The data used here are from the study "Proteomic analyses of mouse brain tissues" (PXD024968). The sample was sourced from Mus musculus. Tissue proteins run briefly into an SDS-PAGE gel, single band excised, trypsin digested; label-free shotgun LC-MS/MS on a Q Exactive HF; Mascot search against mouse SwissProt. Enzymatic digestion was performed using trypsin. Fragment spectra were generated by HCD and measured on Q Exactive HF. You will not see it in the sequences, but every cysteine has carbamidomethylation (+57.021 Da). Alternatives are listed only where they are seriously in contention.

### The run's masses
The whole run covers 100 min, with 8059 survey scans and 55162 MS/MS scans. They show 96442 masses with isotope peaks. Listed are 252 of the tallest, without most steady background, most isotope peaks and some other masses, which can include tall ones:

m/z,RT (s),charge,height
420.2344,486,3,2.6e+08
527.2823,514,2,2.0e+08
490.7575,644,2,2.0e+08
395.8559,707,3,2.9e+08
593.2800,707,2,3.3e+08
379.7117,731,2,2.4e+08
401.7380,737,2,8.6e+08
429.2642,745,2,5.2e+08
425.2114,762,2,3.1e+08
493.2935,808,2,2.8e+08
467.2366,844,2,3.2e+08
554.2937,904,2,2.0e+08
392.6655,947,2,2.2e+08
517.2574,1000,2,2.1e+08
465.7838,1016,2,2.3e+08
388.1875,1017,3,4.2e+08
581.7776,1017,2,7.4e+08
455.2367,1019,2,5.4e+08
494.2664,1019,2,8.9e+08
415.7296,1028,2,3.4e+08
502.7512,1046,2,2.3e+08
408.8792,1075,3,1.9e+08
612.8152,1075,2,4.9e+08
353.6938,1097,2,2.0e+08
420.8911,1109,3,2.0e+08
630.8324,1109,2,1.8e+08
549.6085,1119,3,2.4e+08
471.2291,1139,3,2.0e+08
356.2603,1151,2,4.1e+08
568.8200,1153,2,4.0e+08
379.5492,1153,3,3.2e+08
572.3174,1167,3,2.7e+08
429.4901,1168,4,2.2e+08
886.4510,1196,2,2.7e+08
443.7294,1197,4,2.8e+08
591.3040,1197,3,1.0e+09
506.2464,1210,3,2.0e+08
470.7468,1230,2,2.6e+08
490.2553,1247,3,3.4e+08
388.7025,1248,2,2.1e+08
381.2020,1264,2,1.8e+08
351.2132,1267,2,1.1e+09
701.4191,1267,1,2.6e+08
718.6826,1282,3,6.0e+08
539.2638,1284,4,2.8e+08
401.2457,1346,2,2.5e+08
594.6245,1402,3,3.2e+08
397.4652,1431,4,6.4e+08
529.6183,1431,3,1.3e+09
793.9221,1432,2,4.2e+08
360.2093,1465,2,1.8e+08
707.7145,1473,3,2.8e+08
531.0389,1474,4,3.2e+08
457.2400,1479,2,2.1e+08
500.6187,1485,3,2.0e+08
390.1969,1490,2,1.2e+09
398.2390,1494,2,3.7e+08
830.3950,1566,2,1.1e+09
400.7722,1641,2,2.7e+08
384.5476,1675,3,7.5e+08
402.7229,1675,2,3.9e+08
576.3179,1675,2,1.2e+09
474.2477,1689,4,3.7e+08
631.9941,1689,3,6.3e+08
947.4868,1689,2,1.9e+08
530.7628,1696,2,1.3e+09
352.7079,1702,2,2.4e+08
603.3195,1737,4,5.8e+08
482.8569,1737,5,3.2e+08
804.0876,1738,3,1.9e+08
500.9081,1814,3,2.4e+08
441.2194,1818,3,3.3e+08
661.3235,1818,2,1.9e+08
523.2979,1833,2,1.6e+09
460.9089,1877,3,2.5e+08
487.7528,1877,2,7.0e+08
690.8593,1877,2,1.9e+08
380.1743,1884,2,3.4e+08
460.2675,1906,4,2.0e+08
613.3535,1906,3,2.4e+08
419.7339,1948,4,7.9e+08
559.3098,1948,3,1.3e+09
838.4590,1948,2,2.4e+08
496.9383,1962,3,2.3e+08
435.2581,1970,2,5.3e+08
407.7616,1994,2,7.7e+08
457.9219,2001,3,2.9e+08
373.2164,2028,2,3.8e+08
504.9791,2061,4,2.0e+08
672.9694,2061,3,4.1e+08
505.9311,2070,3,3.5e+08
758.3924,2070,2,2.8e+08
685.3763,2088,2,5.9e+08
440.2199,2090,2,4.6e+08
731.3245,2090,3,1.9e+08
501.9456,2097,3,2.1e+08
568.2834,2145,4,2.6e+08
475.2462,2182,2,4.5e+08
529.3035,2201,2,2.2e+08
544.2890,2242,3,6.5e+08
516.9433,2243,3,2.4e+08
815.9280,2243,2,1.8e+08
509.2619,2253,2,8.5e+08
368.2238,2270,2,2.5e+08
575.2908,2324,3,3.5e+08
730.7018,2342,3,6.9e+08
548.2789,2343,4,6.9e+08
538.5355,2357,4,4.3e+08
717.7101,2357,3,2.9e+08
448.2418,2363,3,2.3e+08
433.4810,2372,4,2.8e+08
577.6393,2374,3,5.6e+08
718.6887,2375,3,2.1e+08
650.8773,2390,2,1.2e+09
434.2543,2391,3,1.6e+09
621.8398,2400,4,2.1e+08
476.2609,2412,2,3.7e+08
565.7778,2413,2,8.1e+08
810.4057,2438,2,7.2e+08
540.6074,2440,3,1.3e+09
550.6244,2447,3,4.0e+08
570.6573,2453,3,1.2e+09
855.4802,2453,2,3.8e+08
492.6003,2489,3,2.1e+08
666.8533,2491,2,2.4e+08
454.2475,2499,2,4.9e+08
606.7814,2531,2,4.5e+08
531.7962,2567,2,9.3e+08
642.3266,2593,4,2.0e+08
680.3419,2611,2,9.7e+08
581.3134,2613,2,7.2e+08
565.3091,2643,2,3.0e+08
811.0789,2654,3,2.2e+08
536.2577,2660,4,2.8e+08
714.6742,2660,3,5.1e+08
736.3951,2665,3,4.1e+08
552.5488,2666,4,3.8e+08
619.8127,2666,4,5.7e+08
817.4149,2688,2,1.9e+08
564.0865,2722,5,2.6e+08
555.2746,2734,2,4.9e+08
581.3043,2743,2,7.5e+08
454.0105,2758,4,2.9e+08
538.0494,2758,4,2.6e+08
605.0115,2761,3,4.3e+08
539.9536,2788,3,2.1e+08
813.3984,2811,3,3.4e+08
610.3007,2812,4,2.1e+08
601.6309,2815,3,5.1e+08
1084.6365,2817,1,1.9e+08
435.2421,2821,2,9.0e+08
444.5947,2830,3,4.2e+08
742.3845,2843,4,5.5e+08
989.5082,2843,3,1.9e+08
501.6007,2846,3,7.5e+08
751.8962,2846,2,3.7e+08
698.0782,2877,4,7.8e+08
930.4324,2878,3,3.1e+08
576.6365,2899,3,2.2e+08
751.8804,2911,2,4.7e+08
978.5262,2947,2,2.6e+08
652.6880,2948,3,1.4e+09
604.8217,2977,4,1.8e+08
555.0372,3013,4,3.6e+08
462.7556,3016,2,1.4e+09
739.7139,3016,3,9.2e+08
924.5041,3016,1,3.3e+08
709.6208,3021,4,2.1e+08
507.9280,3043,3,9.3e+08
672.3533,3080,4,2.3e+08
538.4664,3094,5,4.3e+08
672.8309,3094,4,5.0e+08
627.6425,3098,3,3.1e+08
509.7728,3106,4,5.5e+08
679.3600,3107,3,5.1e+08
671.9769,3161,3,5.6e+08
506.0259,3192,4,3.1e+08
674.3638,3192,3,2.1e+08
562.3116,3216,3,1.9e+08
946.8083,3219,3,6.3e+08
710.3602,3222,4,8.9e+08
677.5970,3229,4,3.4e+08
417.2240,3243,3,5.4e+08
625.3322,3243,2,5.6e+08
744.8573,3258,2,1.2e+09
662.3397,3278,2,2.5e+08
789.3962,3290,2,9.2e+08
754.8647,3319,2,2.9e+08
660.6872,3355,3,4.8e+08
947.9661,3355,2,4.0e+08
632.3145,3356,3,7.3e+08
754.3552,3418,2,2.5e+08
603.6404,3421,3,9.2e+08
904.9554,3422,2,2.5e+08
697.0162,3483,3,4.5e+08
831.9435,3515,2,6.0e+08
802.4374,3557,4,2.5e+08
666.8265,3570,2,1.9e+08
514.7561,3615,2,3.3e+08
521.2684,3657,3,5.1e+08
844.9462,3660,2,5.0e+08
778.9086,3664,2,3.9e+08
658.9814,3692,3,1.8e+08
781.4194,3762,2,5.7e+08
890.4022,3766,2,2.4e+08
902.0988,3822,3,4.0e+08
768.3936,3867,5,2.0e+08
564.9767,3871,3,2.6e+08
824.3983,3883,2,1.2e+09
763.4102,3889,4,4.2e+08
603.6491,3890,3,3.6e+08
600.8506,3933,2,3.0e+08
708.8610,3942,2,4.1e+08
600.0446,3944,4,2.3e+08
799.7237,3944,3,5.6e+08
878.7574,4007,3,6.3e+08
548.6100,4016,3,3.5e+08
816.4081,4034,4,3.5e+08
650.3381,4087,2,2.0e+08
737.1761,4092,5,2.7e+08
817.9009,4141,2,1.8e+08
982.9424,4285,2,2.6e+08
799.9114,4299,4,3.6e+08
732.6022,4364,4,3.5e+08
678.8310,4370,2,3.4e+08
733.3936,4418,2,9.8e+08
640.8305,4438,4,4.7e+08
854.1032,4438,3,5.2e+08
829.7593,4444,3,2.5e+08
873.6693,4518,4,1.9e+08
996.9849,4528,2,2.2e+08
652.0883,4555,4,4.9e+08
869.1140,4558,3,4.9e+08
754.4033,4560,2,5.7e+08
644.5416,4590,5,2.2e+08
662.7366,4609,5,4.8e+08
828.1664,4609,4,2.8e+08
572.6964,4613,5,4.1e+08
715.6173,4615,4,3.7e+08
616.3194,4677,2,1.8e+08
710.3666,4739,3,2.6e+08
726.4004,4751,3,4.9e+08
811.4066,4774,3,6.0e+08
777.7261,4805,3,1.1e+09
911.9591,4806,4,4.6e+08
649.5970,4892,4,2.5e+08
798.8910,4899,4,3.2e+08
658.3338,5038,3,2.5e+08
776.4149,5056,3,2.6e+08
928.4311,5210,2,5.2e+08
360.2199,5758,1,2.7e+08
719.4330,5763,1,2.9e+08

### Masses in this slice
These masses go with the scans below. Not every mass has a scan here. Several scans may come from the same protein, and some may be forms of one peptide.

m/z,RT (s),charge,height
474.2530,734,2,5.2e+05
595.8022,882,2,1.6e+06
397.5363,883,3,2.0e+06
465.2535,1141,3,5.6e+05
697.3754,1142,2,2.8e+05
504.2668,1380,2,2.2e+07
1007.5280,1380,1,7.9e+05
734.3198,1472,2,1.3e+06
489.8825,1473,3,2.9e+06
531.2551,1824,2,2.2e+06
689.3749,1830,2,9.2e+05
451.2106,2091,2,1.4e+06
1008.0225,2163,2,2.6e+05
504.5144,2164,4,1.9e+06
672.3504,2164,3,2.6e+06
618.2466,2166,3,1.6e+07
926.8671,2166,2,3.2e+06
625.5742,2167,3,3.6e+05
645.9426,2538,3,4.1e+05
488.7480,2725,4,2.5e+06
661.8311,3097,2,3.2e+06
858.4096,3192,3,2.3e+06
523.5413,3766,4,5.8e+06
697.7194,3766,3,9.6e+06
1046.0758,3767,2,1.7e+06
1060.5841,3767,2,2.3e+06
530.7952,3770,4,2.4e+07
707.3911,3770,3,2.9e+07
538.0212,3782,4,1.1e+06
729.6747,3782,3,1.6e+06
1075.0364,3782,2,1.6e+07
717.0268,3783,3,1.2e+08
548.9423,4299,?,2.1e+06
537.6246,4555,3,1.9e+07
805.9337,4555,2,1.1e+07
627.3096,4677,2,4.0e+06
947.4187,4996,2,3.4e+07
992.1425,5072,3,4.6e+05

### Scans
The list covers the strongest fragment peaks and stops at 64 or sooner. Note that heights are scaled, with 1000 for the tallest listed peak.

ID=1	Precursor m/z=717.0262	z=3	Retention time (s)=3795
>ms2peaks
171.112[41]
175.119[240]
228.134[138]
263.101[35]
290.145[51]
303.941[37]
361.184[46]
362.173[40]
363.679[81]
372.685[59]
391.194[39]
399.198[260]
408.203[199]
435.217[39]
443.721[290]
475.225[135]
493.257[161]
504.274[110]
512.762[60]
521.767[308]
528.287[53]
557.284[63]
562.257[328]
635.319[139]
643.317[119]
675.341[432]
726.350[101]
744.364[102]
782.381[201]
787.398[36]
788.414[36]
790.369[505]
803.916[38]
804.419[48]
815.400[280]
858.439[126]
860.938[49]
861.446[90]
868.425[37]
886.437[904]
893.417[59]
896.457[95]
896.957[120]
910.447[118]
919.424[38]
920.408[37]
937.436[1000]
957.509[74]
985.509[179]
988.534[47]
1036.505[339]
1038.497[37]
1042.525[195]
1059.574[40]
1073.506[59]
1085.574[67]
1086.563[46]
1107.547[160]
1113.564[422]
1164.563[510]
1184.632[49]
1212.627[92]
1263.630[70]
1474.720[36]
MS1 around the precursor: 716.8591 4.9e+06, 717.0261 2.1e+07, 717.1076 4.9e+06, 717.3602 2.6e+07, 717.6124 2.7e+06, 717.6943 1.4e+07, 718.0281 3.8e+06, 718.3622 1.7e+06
Peaks accounted for:
| m/z | ion |
|---|---|
| 175.12 | y1 |
| 290.15 | y2 |
| 361.18 | y3 |
| 475.23 | y4 |
| 562.26 | y5 |
| 675.34 | y6 |
| 790.37 | y7 |
| 937.44 | y8 |
| 1036.51 | y9 |
| 1107.55 | y10 |
| 1164.56 | y11 |
| 1263.63 | y12 |
| 528.29 | b6 |
| 643.32 | b7 |
| 744.36 | b8 |
| 372.69 | b8++ |
| 815.40 | b9 |
| 408.20 | b9++ |
| 886.44 | b10 |
| 443.72 | b10++ |
| 985.51 | b11 |
| 493.26 | b11++ |
| 1042.53 | b12 |
| 521.77 | b12++ |
| 1113.56 | b13 |
| 557.28 | b13++ |
| 1212.63 | b14 |
| 1474.72 | b16 |
| 919.42 | y8-H2O |
| 920.41 | y8-NH3 |
| 726.35 | b8-H2O |
| 363.68 | b8-H2O++ |
| 399.20 | b9-H2O++ |
| 868.43 | b10-H2O |
| 512.76 | b12-H2O++ |
| 858.44 | a10 |
| 957.51 | a11 |
| 1085.57 | a13 |
| 1184.63 | a14 |
| 171.11 | internal AV |
| 228.13 | internal AVG |
| 263.10 | internal FD |
| 362.17 | internal VFD |
Sequence: RGTGGVDTAAVGAVFDISNADR
Conf.: confident, 99%
From: Creatine kinase M-type (Ckm, P07310)

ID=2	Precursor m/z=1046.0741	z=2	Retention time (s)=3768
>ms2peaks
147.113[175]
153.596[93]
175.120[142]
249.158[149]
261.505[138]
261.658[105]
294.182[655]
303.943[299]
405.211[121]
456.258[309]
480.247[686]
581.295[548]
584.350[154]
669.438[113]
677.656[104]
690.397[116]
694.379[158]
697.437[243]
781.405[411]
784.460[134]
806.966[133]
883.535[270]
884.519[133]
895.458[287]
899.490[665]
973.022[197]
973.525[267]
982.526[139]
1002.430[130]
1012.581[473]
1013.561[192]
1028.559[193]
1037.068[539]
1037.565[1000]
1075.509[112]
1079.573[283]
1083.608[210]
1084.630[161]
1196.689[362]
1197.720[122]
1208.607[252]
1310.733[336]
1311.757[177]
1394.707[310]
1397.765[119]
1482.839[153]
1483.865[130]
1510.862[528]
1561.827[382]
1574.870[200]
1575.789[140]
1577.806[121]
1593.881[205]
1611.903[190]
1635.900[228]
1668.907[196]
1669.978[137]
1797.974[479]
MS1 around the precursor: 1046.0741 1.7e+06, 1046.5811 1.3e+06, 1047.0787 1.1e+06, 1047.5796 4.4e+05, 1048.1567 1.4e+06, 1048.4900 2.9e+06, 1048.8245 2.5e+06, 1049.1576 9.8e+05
Peaks accounted for:
| m/z | ion |
|---|---|
| 147.11 | y1 |
| 294.18 | y2 |
| 480.25 | y4 |
| 581.30 | y5 |
| 694.38 | y6 |
| 781.41 | y7 |
| 895.46 | y8 |
| 1079.57 | y10 |
| 1208.61 | y11 |
| 1394.71 | y13 |
| 1635.90 | y15 |
| 456.26 | b4 |
| 584.35 | b5 |
| 697.44 | b6 |
| 784.46 | b7 |
| 883.54 | b8 |
| 1012.58 | b9 |
| 1083.61 | b10 |
| 1196.69 | b11 |
| 1310.73 | b12 |
| 1397.77 | b13 |
| 1510.86 | b14 |
| 1611.90 | b15 |
| 1668.91 | b16 |
| 1797.97 | b17 |
| 899.49 | b17++ |
| 973.02 | b18++ |
| 405.21 | y3-H2O |
| 690.40 | b13-H2O++ |
| 1593.88 | b15-H2O |
| 669.44 | a6 |
| 1037.07 | precursor-H2O++ |
| 1037.57 | precursor-NH3++ |
| 973.53 | b18++ M+1 |
Sequence: RAVEKLSVEALNSLTGEFK
Conf.: confident, 99%
From: Creatine kinase M-type (Ckm, P07310)

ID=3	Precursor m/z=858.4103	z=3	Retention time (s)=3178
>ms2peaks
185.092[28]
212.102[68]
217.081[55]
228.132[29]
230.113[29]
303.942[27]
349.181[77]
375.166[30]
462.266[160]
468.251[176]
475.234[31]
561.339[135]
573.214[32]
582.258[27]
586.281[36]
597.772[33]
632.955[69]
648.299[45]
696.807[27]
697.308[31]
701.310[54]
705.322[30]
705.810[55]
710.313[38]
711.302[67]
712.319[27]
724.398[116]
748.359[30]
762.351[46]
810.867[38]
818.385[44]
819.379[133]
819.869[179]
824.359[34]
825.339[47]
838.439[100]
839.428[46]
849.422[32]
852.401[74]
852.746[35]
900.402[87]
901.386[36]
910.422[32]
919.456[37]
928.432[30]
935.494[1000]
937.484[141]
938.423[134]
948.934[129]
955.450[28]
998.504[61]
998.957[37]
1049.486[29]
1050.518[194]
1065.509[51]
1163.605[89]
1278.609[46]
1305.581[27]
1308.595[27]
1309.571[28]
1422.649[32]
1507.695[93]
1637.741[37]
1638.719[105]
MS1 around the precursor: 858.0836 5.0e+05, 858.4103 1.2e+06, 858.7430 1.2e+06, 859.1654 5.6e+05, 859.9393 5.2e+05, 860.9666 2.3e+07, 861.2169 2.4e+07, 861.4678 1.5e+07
Peaks accounted for:
| m/z | ion |
|---|---|
| 349.18 | y3 |
| 462.27 | y4 |
| 561.34 | y5 |
| 724.40 | y6 |
| 838.44 | y7 |
| 935.49 | y8 |
| 468.25 | y8++ |
| 1050.52 | y9 |
| 1163.61 | y10 |
| 1507.70 | y14 |
| 1065.51 | y19++ |
| 217.08 | b2 |
| 710.31 | b6 |
| 825.34 | b7 |
| 938.42 | b8 |
| 648.30 | b12++ |
| 705.81 | b13++ |
| 762.35 | b14++ |
| 1638.72 | b15 |
| 819.87 | b15++ |
| 1049.49 | b9-NH3 |
| 696.81 | b13-H2O++ |
| 810.87 | b15-H2O++ |
| 910.42 | a8 |
| 852.40 | precursor-H2O+++ |
| 212.10 | internal PN |
| 228.13 | internal LN |
| 375.17 | internal PNY |
| 697.31 | b13-H2O++ M+1 |
Sequence: TDLNHEN[+0.9840]LKGGDDLDPNYVLSSR
Conf.: leaning, 80%
Close rivals: TDLN[+0.9840]HENLKGGDDLDPNYVLSSR - doubtful, 15%
The doubt is over which residue is modified.
From: Creatine kinase M-type (Ckm, P07310)

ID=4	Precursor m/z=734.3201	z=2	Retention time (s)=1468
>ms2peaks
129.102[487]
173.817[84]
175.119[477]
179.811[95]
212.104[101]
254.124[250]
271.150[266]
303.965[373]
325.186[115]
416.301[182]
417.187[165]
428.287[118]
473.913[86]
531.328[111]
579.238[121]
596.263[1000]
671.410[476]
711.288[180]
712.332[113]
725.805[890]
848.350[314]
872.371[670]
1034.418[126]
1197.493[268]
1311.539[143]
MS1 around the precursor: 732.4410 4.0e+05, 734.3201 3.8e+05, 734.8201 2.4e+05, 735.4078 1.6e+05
Peaks accounted for:
| m/z | ion |
|---|---|
| 175.12 | y1 |
| 596.26 | y4 |
| 711.29 | y5 |
| 848.35 | y6 |
| 1034.42 | y7 |
| 1197.49 | y8 |
| 271.15 | b2 |
| 872.37 | b6 |
| 579.24 | y4-NH3 |
| 254.12 | b2-NH3 |
| 417.19 | b3-NH3 |
| 725.81 | precursor-NH3++ |
Sequence: NRYWHDNCFR
Conf.: confident, 99%
From: Four and a half LIM domains protein 1 (Fhl1, P97447)

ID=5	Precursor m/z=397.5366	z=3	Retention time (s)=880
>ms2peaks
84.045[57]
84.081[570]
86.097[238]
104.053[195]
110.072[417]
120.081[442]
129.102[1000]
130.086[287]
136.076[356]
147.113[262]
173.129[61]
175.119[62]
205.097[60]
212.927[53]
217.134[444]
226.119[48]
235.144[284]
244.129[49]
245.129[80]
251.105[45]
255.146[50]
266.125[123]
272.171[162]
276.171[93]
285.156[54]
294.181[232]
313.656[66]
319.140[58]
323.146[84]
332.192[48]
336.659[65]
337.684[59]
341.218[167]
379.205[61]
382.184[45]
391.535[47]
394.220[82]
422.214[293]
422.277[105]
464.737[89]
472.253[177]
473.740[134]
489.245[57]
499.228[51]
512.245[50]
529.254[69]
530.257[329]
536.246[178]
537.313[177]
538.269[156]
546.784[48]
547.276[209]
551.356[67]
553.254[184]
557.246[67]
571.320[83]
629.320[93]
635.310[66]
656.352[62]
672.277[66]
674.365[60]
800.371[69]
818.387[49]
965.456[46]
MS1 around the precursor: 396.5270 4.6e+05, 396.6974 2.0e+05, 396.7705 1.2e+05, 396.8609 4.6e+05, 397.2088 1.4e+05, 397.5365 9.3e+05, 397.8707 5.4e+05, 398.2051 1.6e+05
Peaks accounted for:
| m/z | ion |
|---|---|
| 147.11 | y1 |
| 294.18 | y2 |
| 422.28 | y3 |
| 537.31 | y4 |
| 674.37 | y5 |
| 337.68 | y5++ |
| 473.74 | y8++ |
| 547.28 | y9++ |
| 245.13 | b2 |
| 129.10 | y1-H2O |
| 130.09 | y1-NH3 |
| 276.17 | y2-H2O |
| 379.21 | y6-H2O++ |
| 464.74 | y8-H2O++ |
| 538.27 | y9-H2O++ |
| 499.23 | b5-H2O |
| 319.14 | b6-NH3++ |
| 217.13 | a2 |
| 391.54 | precursor-H2O+++ |
| 84.08 | imm(K-NH3) |
| 110.07 | imm(H) |
| 120.08 | imm(F) |
Sequence: PFGNTHN[+0.9840]KFK
Conf.: confident, 99%
From: Creatine kinase M-type (Ckm, P07310)

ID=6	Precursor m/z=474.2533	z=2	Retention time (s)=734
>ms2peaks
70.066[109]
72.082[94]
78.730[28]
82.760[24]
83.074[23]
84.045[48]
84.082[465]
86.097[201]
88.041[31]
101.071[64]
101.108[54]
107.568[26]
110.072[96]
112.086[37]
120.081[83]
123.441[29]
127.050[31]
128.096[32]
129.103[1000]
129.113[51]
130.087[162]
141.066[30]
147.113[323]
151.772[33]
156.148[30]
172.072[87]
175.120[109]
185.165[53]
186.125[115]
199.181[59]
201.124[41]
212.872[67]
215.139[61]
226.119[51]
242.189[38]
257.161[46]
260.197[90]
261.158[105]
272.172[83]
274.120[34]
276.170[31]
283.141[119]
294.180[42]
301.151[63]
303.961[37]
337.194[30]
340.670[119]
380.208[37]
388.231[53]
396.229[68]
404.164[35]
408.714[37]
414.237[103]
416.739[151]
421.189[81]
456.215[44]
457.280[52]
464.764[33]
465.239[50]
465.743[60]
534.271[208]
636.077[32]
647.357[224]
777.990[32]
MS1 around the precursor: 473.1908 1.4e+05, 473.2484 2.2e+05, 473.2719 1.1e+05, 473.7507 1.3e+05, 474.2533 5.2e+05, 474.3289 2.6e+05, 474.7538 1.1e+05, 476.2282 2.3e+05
Peaks accounted for:
| m/z | ion |
|---|---|
| 147.11 | y1 |
| 261.16 | y2 |
| 421.19 | y3 |
| 534.27 | y4 |
| 647.36 | y5 |
| 388.23 | y6++ |
| 416.74 | y7++ |
| 301.15 | b3 |
| 414.24 | b4 |
| 129.10 | y1-H2O |
| 130.09 | y1-NH3 |
| 404.16 | y3-NH3 |
| 283.14 | b3-H2O |
| 396.23 | b4-H2O |
| 88.04 | a1 |
| 465.74 | precursor-NH3++ |
| 84.08 | imm(K-NH3) |
| 86.10 | imm(L/I) |
| 101.11 | imm(K) |
Sequence: DGKILCNK
Conf.: confident, 99%
From: Four and a half LIM domains protein 1 (Fhl1, P97447)

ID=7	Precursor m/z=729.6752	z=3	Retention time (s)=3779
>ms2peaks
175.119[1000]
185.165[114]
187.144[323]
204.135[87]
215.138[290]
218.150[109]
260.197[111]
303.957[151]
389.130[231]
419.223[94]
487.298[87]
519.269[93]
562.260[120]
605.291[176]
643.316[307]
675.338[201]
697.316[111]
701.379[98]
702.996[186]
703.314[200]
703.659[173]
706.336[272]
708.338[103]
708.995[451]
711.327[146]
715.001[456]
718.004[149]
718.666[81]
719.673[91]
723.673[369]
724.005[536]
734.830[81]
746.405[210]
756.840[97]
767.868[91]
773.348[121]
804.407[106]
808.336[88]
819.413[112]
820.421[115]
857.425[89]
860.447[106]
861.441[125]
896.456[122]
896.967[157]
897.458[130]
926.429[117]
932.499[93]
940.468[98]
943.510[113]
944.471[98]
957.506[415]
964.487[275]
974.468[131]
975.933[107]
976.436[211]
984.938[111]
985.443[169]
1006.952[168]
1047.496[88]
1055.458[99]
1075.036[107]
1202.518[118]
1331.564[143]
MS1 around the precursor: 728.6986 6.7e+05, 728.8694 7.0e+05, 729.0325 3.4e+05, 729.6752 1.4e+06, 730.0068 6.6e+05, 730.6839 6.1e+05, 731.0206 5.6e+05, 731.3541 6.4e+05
Peaks accounted for:
| m/z | ion |
|---|---|
| 175.12 | y1 |
| 562.26 | y5 |
| 675.34 | y6 |
| 1202.52 | y11 |
| 643.32 | b7 |
| 756.84 | b16++ |
| 1006.95 | b21++ |
| 723.67 | precursor-H2O+++ |
| 724.01 | precursor-NH3+++ |
Sequence: RGTGGVDTAAVGAVFDISNADR and a calcium ion in place of two protons (+37.947 Da), position not fixed by the fragments
Conf.: tentative, 40%
From: Creatine kinase M-type (Ckm, P07310), if the peptide is right

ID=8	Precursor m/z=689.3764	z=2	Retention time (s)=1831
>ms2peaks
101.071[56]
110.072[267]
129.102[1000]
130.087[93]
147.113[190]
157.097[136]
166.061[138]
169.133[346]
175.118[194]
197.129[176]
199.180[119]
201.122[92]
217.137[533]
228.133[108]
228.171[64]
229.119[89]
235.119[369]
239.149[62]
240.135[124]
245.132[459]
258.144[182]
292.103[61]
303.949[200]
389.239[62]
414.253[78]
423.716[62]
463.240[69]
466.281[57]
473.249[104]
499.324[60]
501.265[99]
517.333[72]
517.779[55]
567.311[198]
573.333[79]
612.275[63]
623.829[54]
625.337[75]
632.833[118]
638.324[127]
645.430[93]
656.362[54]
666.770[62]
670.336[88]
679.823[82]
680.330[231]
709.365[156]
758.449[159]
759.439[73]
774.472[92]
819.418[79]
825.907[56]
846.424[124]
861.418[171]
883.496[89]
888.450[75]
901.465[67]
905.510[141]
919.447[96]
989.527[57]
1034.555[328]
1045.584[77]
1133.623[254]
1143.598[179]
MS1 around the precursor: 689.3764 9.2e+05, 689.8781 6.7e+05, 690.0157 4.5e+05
Peaks accounted for:
| m/z | ion |
|---|---|
| 147.11 | y1 |
| 389.24 | y3 |
| 517.33 | y4 |
| 645.43 | y5 |
| 774.47 | y6 |
| 905.51 | y7 |
| 1034.56 | y8 |
| 517.78 | y8++ |
| 1133.62 | y9 |
| 567.31 | y9++ |
| 632.83 | y10++ |
| 245.13 | b2 |
| 861.42 | b7 |
| 129.10 | y1-H2O |
| 130.09 | y1-NH3 |
| 258.14 | y2-H2O |
| 499.32 | y4-H2O |
| 623.83 | y10-H2O++ |
| 217.14 | a2 |
Sequence: LMVEMEKKLEK
Conf.: confident, 99%
From: Creatine kinase M-type (Ckm, P07310)

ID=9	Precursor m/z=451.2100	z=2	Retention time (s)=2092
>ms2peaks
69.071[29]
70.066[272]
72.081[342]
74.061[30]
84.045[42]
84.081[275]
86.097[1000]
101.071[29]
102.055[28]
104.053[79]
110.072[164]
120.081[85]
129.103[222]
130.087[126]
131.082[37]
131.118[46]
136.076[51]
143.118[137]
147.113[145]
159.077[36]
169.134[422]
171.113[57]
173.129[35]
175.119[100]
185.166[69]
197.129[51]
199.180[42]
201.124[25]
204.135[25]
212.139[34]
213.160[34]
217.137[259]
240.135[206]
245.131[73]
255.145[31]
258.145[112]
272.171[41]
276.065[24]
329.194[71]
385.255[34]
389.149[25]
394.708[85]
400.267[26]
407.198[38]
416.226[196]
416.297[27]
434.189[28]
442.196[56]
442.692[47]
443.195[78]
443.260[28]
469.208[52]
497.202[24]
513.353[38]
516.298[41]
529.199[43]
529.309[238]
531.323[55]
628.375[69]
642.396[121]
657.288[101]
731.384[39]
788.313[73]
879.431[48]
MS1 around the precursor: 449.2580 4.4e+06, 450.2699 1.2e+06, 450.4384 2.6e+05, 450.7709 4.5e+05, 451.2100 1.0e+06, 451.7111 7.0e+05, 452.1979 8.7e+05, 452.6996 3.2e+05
Peaks accounted for: none
Sequence: unassigned

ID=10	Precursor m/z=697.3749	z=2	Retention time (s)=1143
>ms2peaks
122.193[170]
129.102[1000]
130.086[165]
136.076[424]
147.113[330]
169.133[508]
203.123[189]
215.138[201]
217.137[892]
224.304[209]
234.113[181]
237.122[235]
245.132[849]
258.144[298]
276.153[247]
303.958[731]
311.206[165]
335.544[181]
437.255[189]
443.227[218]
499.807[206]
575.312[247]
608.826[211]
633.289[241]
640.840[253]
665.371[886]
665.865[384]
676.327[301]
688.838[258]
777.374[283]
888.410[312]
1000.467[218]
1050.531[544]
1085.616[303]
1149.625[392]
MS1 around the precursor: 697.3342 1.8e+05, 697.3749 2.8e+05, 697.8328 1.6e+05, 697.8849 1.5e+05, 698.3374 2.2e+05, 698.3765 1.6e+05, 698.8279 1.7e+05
Against scan 8, the neutral mass is about 16.00 Da heavier. Shared peaks include that scan's b2 and y1. Moved by the same mass, divided by the ion's charge: that scan's y8 to 1050.53, y9 to 1149.63, y9++ to 575.31, y10++ to 640.84.
Peaks accounted for:
| m/z | ion |
|---|---|
| 147.11 | y1 |
| 276.15 | y2 |
| 1050.53 | y8 |
| 1149.63 | y9 |
| 575.31 | y9++ |
| 640.84 | y10++ |
| 245.13 | b2 |
| 129.10 | y1-H2O |
| 130.09 | y1-NH3 |
| 258.14 | y2-H2O |
| 1085.62 | y9-CH4SO |
| 217.14 | a2 |
| 665.37 | precursor-CH4SO++ |
Sequence: LMVEM[+15.9949]EKKLEK
Conf.: confident, 99%
From: Creatine kinase M-type (Ckm, P07310)

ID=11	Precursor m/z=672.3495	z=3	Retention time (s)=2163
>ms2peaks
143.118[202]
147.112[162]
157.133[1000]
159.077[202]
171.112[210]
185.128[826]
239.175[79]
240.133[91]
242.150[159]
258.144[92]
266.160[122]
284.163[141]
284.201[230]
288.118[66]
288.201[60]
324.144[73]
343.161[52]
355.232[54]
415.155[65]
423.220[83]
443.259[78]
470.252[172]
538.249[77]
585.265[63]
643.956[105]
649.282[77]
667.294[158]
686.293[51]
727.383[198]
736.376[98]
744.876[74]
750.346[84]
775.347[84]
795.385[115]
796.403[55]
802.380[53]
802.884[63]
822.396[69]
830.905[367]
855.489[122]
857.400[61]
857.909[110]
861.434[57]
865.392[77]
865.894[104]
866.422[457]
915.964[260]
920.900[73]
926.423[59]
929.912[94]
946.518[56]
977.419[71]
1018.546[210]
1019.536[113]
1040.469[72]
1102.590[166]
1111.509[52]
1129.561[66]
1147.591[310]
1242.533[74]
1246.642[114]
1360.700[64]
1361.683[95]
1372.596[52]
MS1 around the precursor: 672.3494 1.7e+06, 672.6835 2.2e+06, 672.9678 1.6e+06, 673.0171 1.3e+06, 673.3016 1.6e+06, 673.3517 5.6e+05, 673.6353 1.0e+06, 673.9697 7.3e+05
Peaks accounted for:
| m/z | ion |
|---|---|
| 147.11 | y1 |
| 470.25 | y3 |
| 727.38 | y6 |
| 855.49 | y7 |
| 1018.55 | y8 |
| 1147.59 | y9 |
| 1246.64 | y10 |
| 1360.70 | y11 |
| 744.88 | y12++ |
| 830.91 | y14++ |
| 915.96 | y16++ |
| 185.13 | b2 |
| 284.20 | b3 |
| 355.23 | b4 |
| 866.42 | b16++ |
| 266.16 | y2-H2O |
| 1129.56 | y9-H2O |
| 736.38 | y12-NH3++ |
| 822.40 | y14-NH3++ |
| 857.91 | b16-NH3++ |
| 157.13 | a2 |
| 143.12 | internal VA-CO |
| 171.11 | internal VA |
| 240.13 | internal GTV-H2O |
| 258.14 | internal GTV |
| 324.14 | internal WH |
| 343.16 | internal NVE |
| 415.16 | internal GDQN |
Sequence: AIVAGDQNVEYKGTVWHK
Conf.: confident, 99%
From: Four and a half LIM domains protein 1 (Fhl1, P97447)
Apparently also in the isolation window: SAETEKEMANMKEDFEK, charge 3, m/z 672.97; its peaks: b2 159.08, b3 288.12, y4 538.25, y5 667.29, b7 775.35, y6 795.39, y7 926.42, b9 977.42, y8 1040.47, y9 1111.51

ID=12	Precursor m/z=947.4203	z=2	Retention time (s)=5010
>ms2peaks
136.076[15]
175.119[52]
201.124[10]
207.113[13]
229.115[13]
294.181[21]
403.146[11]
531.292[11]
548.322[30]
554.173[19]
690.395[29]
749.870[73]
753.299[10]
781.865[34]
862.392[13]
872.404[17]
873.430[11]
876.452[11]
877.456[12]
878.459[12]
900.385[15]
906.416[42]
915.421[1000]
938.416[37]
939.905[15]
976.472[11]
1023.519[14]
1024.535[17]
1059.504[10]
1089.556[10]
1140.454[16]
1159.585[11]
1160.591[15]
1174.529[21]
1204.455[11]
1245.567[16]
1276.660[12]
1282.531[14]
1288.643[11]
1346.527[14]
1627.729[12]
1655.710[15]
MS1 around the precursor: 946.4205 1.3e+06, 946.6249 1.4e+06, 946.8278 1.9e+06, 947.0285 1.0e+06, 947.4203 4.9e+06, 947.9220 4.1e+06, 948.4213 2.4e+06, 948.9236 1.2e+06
Peaks accounted for:
| m/z | ion |
|---|---|
| 294.18 | y2 |
| 873.43 | y7 |
| 1174.53 | y10 |
| 1245.57 | y11 |
| 872.40 | y16-H2O++ |
| 938.42 | precursor-NH3++ |
| 136.08 | imm(Y) |
Sequence: MTVGCVAGDEESYTVFK selected as M+1
Conf.: leaning, 75%
From: Creatine kinase M-type (Ckm, P07310), if the peptide is right

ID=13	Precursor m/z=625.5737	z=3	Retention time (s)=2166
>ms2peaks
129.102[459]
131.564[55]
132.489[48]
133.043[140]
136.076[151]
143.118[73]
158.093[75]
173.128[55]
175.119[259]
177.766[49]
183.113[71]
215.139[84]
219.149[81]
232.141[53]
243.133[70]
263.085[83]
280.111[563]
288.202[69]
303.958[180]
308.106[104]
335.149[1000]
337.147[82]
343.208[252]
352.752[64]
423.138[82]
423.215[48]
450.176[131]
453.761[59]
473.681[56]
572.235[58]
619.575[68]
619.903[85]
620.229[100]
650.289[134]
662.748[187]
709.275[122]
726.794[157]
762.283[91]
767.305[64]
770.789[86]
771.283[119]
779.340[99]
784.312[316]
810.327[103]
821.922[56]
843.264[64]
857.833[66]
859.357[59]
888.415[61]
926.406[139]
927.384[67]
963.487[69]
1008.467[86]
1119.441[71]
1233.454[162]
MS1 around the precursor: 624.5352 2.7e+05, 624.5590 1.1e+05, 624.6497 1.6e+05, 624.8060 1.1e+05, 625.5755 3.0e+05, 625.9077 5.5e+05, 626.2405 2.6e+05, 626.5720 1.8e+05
Peaks accounted for: none
Sequence: unassigned

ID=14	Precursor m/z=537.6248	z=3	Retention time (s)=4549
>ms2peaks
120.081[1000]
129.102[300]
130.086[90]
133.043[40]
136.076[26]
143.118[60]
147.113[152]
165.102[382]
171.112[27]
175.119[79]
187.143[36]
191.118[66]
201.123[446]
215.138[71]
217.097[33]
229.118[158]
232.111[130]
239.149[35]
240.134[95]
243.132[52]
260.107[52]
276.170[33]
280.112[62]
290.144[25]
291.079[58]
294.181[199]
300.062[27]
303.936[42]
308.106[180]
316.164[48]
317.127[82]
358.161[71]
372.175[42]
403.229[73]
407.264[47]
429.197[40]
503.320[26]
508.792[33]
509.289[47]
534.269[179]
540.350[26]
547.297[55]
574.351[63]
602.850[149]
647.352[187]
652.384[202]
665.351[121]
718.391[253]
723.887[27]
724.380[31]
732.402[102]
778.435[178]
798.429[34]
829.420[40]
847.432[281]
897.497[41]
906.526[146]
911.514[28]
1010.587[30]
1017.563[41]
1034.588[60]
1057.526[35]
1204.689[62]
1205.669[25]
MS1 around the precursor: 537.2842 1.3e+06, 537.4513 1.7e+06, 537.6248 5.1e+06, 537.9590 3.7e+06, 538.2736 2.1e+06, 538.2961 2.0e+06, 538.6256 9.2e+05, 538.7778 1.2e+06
Peaks accounted for:
| m/z | ion |
|---|---|
| 147.11 | y1 |
| 294.18 | y2 |
| 407.26 | y3 |
| 665.35 | y5 |
| 778.44 | y6 |
| 906.53 | y7 |
| 1034.59 | y8 |
| 1204.69 | y10 |
| 602.85 | y10++ |
| 652.38 | y11++ |
| 732.40 | y12++ |
| 308.11 | b2 |
| 129.10 | y1-H2O |
| 130.09 | y1-NH3 |
| 276.17 | y2-H2O |
| 1017.56 | y8-NH3 |
| 508.79 | y8-H2O++ |
| 509.29 | y8-NH3++ |
| 280.11 | a2 |
| 143.12 | internal GL-CO |
| 171.11 | internal GL |
| 215.14 | internal IE-CO |
| 232.11 | internal CV-CO |
| 243.13 | internal IE |
| 260.11 | internal CV |
| 317.13 | internal CVG |
| 372.18 | internal IEE |
| 120.08 | imm(F) |
| 133.04 | imm(C(cam)) |
Sequence: FCVGLQKIEEIFK
Conf.: confident, 99%
From: Creatine kinase M-type (Ckm, P07310)
Apparently also in the isolation window: DLEALMLDR, charge 2, m/z 538.28; its peaks: y1 175.12, b2 229.12, y2 290.14, b3 358.16, y3 403.23, b4 429.20, y4 534.27, y5 647.35, y6 718.39, y7 847.43

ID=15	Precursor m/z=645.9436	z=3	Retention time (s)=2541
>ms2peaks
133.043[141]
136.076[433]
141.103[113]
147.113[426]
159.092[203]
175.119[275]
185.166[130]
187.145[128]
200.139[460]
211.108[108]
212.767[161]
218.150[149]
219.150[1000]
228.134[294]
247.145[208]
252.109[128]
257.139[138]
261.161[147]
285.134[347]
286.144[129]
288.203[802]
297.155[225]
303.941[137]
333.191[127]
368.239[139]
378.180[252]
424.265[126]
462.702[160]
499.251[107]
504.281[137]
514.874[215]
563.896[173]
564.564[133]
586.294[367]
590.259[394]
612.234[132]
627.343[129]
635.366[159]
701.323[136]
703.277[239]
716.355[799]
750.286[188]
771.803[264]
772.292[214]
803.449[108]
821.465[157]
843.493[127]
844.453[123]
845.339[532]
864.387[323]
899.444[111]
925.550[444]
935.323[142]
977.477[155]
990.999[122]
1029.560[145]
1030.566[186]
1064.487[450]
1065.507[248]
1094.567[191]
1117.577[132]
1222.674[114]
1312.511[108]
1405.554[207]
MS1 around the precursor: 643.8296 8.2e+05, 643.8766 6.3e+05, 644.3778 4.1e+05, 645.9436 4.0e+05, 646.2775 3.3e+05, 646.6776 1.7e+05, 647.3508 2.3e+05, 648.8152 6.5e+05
Peaks accounted for:
| m/z | ion |
|---|---|
| 147.11 | y1 |
| 218.15 | y2 |
| 378.18 | y3 |
| 590.26 | y5 |
| 750.29 | y6 |
| 1405.55 | y11 |
| 703.28 | y11++ |
| 771.80 | y12++ |
| 514.87 | y12+++ |
| 845.34 | y13++ |
| 563.90 | y13+++ |
| 247.15 | b2 |
| 462.70 | b7++ |
| 200.14 | y2-H2O |
| 219.15 | a2 |
| 133.04 | imm(C(cam)) |
| 136.08 | imm(Y) |
Sequence: FVFHNEQVYCPDCAK plus a sodium ion in place of a proton (+21.982 Da), site not determined
Conf.: fairly confident, 90%
From: Four and a half LIM domains protein 1 (Fhl1, P97447)

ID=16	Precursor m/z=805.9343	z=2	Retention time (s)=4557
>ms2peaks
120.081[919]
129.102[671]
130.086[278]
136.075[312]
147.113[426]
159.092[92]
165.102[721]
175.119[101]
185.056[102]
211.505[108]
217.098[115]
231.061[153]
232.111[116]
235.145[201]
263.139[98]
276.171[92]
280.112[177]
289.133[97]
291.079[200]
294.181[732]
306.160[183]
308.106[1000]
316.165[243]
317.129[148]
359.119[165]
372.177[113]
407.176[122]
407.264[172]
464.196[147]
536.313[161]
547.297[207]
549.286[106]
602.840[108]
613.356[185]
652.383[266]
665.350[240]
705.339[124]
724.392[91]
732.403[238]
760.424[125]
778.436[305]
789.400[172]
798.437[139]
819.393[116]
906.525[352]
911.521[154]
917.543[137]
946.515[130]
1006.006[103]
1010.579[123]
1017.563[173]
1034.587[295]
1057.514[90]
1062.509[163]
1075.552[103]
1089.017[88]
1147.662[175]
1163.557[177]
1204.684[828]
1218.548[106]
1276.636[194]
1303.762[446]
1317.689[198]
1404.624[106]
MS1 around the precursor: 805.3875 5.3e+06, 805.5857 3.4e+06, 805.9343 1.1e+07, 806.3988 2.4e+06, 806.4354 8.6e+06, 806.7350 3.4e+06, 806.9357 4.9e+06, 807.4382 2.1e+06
Same neutral mass as scan 14, in a different charge state and at about the same time. Recurring here: scan 14's y3, y5, y6, y7, y8, y10, y11++ and y12++.
Peaks accounted for:
| m/z | ion |
|---|---|
| 147.11 | y1 |
| 294.18 | y2 |
| 407.26 | y3 |
| 536.31 | y4 |
| 665.35 | y5 |
| 778.44 | y6 |
| 906.53 | y7 |
| 1034.59 | y8 |
| 1147.66 | y9 |
| 1204.68 | y10 |
| 1303.76 | y11 |
| 652.38 | y11++ |
| 732.40 | y12++ |
| 308.11 | b2 |
| 407.18 | b3 |
| 464.20 | b4 |
| 705.34 | b6 |
| 946.52 | b8 |
| 1075.55 | b9 |
| 1317.69 | b11 |
| 129.10 | y1-H2O |
| 130.09 | y1-NH3 |
| 276.17 | y2-H2O |
| 760.42 | y6-H2O |
| 1017.56 | y8-NH3 |
| 280.11 | a2 |
| 317.13 | internal CVG |
| 372.18 | internal IEE |
| 120.08 | imm(F) |
Sequence: FCVGLQKIEEIFK
Conf.: confident, 99%
From: Creatine kinase M-type (Ckm, P07310)

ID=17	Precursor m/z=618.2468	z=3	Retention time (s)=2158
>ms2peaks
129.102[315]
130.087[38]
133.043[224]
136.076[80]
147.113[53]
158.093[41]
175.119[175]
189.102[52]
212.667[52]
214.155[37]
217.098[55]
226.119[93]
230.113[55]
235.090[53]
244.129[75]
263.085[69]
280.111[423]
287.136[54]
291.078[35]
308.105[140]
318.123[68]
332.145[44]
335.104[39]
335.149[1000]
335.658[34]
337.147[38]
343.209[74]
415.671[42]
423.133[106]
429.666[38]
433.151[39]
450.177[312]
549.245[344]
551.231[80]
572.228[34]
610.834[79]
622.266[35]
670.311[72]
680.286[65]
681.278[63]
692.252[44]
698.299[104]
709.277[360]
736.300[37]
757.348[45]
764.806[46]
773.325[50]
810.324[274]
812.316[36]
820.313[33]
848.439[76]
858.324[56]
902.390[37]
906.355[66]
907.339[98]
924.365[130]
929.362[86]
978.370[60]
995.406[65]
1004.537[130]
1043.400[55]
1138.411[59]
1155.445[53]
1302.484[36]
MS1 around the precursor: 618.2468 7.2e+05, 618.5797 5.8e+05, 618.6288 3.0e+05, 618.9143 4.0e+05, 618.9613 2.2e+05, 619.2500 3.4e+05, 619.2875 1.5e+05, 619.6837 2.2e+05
Peaks accounted for:
| m/z | ion |
|---|---|
| 175.12 | y1 |
| 335.15 | y2 |
| 450.18 | y3 |
| 549.25 | y4 |
| 709.28 | y5 |
| 810.32 | y6 |
| 924.37 | y7 |
| 995.41 | y8 |
| 1155.45 | y9 |
| 1302.48 | y10 |
| 773.33 | y12++ |
| 308.11 | b2 |
| 423.13 | b3 |
| 551.23 | b4 |
| 698.30 | b5 |
| 858.32 | b6 |
| 429.67 | b6++ |
| 929.36 | b7 |
| 1043.40 | b8 |
| 158.09 | y1-NH3 |
| 318.12 | y2-NH3 |
| 433.15 | y3-NH3 |
| 692.25 | y5-NH3 |
| 906.36 | y7-H2O |
| 907.34 | y7-NH3 |
| 978.37 | y8-NH3 |
| 1138.41 | y9-NH3 |
| 764.81 | y12-NH3++ |
| 680.29 | b5-H2O |
| 681.28 | b5-NH3 |
| 133.04 | a1 |
| 280.11 | a2 |
| 244.13 | internal DK |
| 287.14 | internal ANT |
Sequence: CFDKFCANTCVDCR
Conf.: confident, 99%
From: Four and a half LIM domains protein 1 (Fhl1, P97447)

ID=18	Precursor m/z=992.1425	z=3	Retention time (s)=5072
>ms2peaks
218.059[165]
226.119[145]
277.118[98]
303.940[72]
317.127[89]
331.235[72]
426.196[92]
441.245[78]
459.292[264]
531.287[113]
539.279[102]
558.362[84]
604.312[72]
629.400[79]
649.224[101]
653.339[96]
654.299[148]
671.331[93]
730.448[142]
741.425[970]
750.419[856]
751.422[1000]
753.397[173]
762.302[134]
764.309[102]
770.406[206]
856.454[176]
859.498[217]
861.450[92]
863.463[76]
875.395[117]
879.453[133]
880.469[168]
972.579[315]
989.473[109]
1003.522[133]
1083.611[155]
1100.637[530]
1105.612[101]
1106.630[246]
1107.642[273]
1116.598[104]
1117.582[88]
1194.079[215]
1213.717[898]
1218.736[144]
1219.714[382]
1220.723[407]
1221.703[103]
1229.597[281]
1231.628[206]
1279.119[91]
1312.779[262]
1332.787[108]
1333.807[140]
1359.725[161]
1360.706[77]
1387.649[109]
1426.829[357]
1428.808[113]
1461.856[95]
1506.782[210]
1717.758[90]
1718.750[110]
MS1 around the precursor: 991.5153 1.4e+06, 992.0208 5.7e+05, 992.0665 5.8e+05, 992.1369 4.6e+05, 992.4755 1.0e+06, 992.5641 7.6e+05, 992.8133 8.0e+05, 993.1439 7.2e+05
Peaks accounted for:
| m/z | ion |
|---|---|
| 531.29 | y4 |
| 741.43 | y6 |
| 856.45 | y7 |
| 1003.52 | y8 |
| 1116.60 | y9 |
| 1231.63 | y10 |
| 1359.73 | y11 |
| 1506.78 | y12 |
| 1194.08 | y20++ |
| 1229.60 | y21++ |
| 1387.65 | y24++ |
| 1279.12 | b23++ |
| 317.13 | internal VGC |
Sequence: TVGCVAGDEESYTVFKDLFDPIIQDR
Conf.: fairly confident, 90%
From: Creatine kinase M-type (Ckm, P07310)

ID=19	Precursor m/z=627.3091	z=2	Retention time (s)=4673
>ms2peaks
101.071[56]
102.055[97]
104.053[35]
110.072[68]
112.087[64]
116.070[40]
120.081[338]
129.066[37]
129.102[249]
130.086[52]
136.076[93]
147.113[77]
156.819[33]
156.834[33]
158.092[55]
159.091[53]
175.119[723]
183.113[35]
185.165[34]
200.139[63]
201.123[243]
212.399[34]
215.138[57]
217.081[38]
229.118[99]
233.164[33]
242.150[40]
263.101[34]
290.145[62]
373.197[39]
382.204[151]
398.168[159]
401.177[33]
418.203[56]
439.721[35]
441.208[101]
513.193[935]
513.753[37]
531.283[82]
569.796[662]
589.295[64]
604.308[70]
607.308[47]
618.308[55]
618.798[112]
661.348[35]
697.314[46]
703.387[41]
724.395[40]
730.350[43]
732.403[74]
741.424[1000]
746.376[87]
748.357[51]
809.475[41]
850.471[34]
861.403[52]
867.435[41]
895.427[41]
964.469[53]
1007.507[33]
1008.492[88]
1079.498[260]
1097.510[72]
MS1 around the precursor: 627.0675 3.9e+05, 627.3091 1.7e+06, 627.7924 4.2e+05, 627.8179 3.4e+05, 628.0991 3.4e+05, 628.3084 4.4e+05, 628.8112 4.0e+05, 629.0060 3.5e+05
Peaks accounted for:
| m/z | ion |
|---|---|
| 175.12 | y1 |
| 290.15 | y2 |
| 418.20 | y3 |
| 531.28 | y4 |
| 741.42 | y6 |
| 439.72 | y7++ |
| 569.80 | y9++ |
| 229.12 | b2 |
| 513.19 | b4 |
| 964.47 | b8 |
| 1079.50 | b9 |
| 158.09 | y1-NH3 |
| 401.18 | y3-NH3 |
| 724.40 | y6-NH3 |
| 861.40 | y7-NH3 |
| 201.12 | a2 |
| 618.31 | precursor-H2O++ |
| 618.80 | precursor-NH3++ |
| 242.15 | internal IQ |
| 398.17 | internal LFD[+21.9819] |
| 101.07 | imm(Q) |
| 112.09 | imm(R-NH3) |
| 120.08 | imm(F) |
Sequence: DLFDPIIQDR with a sodium ion in place of a proton (+21.982 Da) (unlocalised)
Conf.: fairly confident, 90%
From: Creatine kinase M-type (Ckm, P07310)

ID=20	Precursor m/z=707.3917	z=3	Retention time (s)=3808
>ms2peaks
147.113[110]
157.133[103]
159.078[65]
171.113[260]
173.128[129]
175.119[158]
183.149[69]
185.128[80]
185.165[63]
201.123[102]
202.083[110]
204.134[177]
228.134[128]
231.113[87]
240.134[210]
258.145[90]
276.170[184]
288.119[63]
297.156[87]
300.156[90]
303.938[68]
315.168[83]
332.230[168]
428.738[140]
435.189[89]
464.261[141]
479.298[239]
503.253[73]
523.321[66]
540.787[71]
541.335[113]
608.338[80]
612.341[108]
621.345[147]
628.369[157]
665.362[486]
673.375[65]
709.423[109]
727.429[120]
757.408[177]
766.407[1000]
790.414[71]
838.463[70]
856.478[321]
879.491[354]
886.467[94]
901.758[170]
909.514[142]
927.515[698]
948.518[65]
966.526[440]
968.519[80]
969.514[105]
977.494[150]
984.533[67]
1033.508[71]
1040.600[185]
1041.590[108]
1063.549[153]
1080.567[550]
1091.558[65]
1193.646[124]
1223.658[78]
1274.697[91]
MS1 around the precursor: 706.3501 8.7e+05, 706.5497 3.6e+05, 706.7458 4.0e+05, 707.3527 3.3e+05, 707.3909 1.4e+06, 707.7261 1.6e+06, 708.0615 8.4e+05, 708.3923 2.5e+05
Peaks accounted for:
| m/z | ion |
|---|---|
| 147.11 | y1 |
| 204.13 | y2 |
| 332.23 | y3 |
| 479.30 | y4 |
| 608.34 | y5 |
| 665.36 | y6 |
| 766.41 | y7 |
| 879.49 | y8 |
| 966.53 | y9 |
| 1080.57 | y10 |
| 540.79 | y10++ |
| 1193.65 | y11 |
| 790.41 | y15++ |
| 171.11 | b2 |
| 300.16 | b3 |
| 541.34 | b5 |
| 628.37 | b6 |
| 727.43 | b7 |
| 856.48 | b8 |
| 428.74 | b8++ |
| 927.52 | b9 |
| 464.26 | b9++ |
| 1040.60 | b10 |
| 621.35 | b12++ |
| 948.52 | y9-H2O |
| 1063.55 | y10-NH3 |
| 523.32 | b5-H2O |
| 709.42 | b7-H2O |
| 838.46 | b8-H2O |
| 1223.66 | b12-H2O |
| 612.34 | b12-H2O++ |
| 886.47 | b17-NH3++ |
| 157.13 | internal AL-CO |
| 159.08 | internal TG |
| 173.13 | internal LS-CO |
| 185.13 | internal AL |
| 201.12 | internal LS |
| 202.08 | internal NS |
| 228.13 | internal LN |
| 240.13 | internal EK-H2O |
| 258.15 | internal EK |
| 276.17 | internal FK |
| 288.12 | internal TGE |
| 297.16 | internal LNS-H2O |
| 315.17 | internal LNS |
| 435.19 | internal TGEF |
Sequence: AVEKLSVEALNSLTGEFKGK
Conf.: confident, 99%
From: Creatine kinase M-type (Ckm, P07310)

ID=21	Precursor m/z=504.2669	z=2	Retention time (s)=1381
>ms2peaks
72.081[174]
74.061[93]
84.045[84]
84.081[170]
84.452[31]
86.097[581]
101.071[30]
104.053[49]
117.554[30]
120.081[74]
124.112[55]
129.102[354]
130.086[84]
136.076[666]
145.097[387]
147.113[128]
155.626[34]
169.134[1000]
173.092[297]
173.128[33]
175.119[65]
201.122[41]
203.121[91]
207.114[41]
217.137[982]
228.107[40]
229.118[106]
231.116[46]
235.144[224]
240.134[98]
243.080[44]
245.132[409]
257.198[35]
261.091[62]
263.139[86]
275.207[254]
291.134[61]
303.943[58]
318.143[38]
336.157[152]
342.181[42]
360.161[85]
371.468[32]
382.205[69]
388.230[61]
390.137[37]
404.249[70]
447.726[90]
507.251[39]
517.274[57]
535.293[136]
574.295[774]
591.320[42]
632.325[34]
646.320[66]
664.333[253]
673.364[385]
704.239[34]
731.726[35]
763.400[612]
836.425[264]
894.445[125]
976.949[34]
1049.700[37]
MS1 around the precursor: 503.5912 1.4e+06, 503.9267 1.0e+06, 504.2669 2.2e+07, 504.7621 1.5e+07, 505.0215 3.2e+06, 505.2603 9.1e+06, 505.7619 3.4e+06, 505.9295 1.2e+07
Against scan 8, the neutral mass is about 370.22 Da lighter. The peaks in common include that scan's b2 and y1. Moved by the same mass: scan 8's y5 to 275.21 (y2 here), y6 to 404.25 (y3 here), y7 to 535.29 (y4 here), y8 to 664.33 (y5 here), y9 to 763.40 (y6 here).
Peaks accounted for:
| m/z | ion |
|---|---|
| 147.11 | y1 |
| 275.21 | y2 |
| 404.25 | y3 |
| 535.29 | y4 |
| 664.33 | y5 |
| 763.40 | y6 |
| 382.21 | y6++ |
| 894.45 | y7 |
| 447.73 | y7++ |
| 245.13 | b2 |
| 129.10 | y1-H2O |
| 130.09 | y1-NH3 |
| 257.20 | y2-H2O |
| 517.27 | y4-H2O |
| 646.32 | y5-H2O |
| 217.14 | a2 |
| 360.16 | internal MVE |
| 72.08 | imm(V) |
| 84.05 | imm(E-H2O) |
| 84.08 | imm(K-NH3) |
| 86.10 | imm(L/I) |
| 104.05 | imm(M) |
Sequence: LMVEMEKK
Conf.: confident, 99%
From: Creatine kinase M-type (Ckm, P07310)

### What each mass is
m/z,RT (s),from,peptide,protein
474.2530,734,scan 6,DGKILCNK,Fhl1
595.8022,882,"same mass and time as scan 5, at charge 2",PFGNTHN[+0.9840]KFK,Ckm
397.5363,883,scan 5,PFGNTHN[+0.9840]KFK,Ckm
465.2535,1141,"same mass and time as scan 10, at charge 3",LMVEM[+15.9949]EKKLEK,Ckm
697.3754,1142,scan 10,LMVEM[+15.9949]EKKLEK,Ckm
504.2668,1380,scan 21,LMVEMEKK,Ckm
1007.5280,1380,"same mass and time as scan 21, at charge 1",LMVEMEKK,Ckm
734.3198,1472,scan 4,NRYWHDNCFR,Fhl1
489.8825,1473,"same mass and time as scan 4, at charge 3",NRYWHDNCFR,Fhl1
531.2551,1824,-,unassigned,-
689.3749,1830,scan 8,LMVEMEKKLEK,Ckm
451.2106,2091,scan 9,unassigned,-
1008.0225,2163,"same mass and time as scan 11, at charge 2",AIVAGDQNVEYKGTVWHK,Fhl1
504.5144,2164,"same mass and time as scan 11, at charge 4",AIVAGDQNVEYKGTVWHK,Fhl1
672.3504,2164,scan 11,AIVAGDQNVEYKGTVWHK,Fhl1
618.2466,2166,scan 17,CFDKFCANTCVDCR,Fhl1
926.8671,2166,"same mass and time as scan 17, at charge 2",CFDKFCANTCVDCR,Fhl1
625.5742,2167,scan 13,unassigned,-
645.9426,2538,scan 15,"FVFHNEQVYCPDCAK and a sodium ion in place of a proton (+21.982 Da), position not fixed by the fragments",Fhl1
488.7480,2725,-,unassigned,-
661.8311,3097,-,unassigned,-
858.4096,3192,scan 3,TDLNHEN[+0.9840]LKGGDDLDPNYVLSSR (site uncertain),Ckm
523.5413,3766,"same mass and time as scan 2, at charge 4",RAVEKLSVEALNSLTGEFK,Ckm
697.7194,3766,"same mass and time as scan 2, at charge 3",RAVEKLSVEALNSLTGEFK,Ckm
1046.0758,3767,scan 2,RAVEKLSVEALNSLTGEFK,Ckm
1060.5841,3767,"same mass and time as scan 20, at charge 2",AVEKLSVEALNSLTGEFKGK,Ckm
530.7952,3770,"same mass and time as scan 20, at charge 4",AVEKLSVEALNSLTGEFKGK,Ckm
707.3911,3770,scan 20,AVEKLSVEALNSLTGEFKGK,Ckm
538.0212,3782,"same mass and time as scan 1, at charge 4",RGTGGVDTAAVGAVFDISNADR,Ckm
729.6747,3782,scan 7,"RGTGGVDTAAVGAVFDISNADR plus a calcium ion in place of two protons (+37.947 Da), site not determined (only a guess)","Ckm, if the peptide is right"
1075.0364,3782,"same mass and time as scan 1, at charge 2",RGTGGVDTAAVGAVFDISNADR,Ckm
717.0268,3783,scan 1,RGTGGVDTAAVGAVFDISNADR,Ckm
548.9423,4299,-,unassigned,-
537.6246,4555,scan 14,FCVGLQKIEEIFK,Ckm
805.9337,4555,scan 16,FCVGLQKIEEIFK,Ckm
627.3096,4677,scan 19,"DLFDPIIQDR, carrying a sodium ion in place of a proton (+21.982 Da) at an undetermined site",Ckm
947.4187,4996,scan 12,MTVGCVAGDEESYTVFK selected as M+1 (uncertain),"Ckm, if the peptide is right"
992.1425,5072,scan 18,TVGCVAGDEESYTVFKDLFDPIIQDR,Ckm

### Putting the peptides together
- Scans 1, 2, 3, 5, 8, 10, 14, 16, 18, 19, 20 and 21: 10 peptides of Creatine kinase M-type (Ckm, P07310). These scans cover residues 2-11, 71-96, 108-130, 152-172, 253-265, 320-341 and 359-369 of its 381 residues. Scans 7 and 12 may belong here too.
- Scans 4, 6, 11, 15 and 17: 5 peptides of Four and a half LIM domains protein 1 (Fhl1, P97447). These scans cover residues 31-44, 58-67, 84-91, 107-124 and 264-278 of its 280 residues.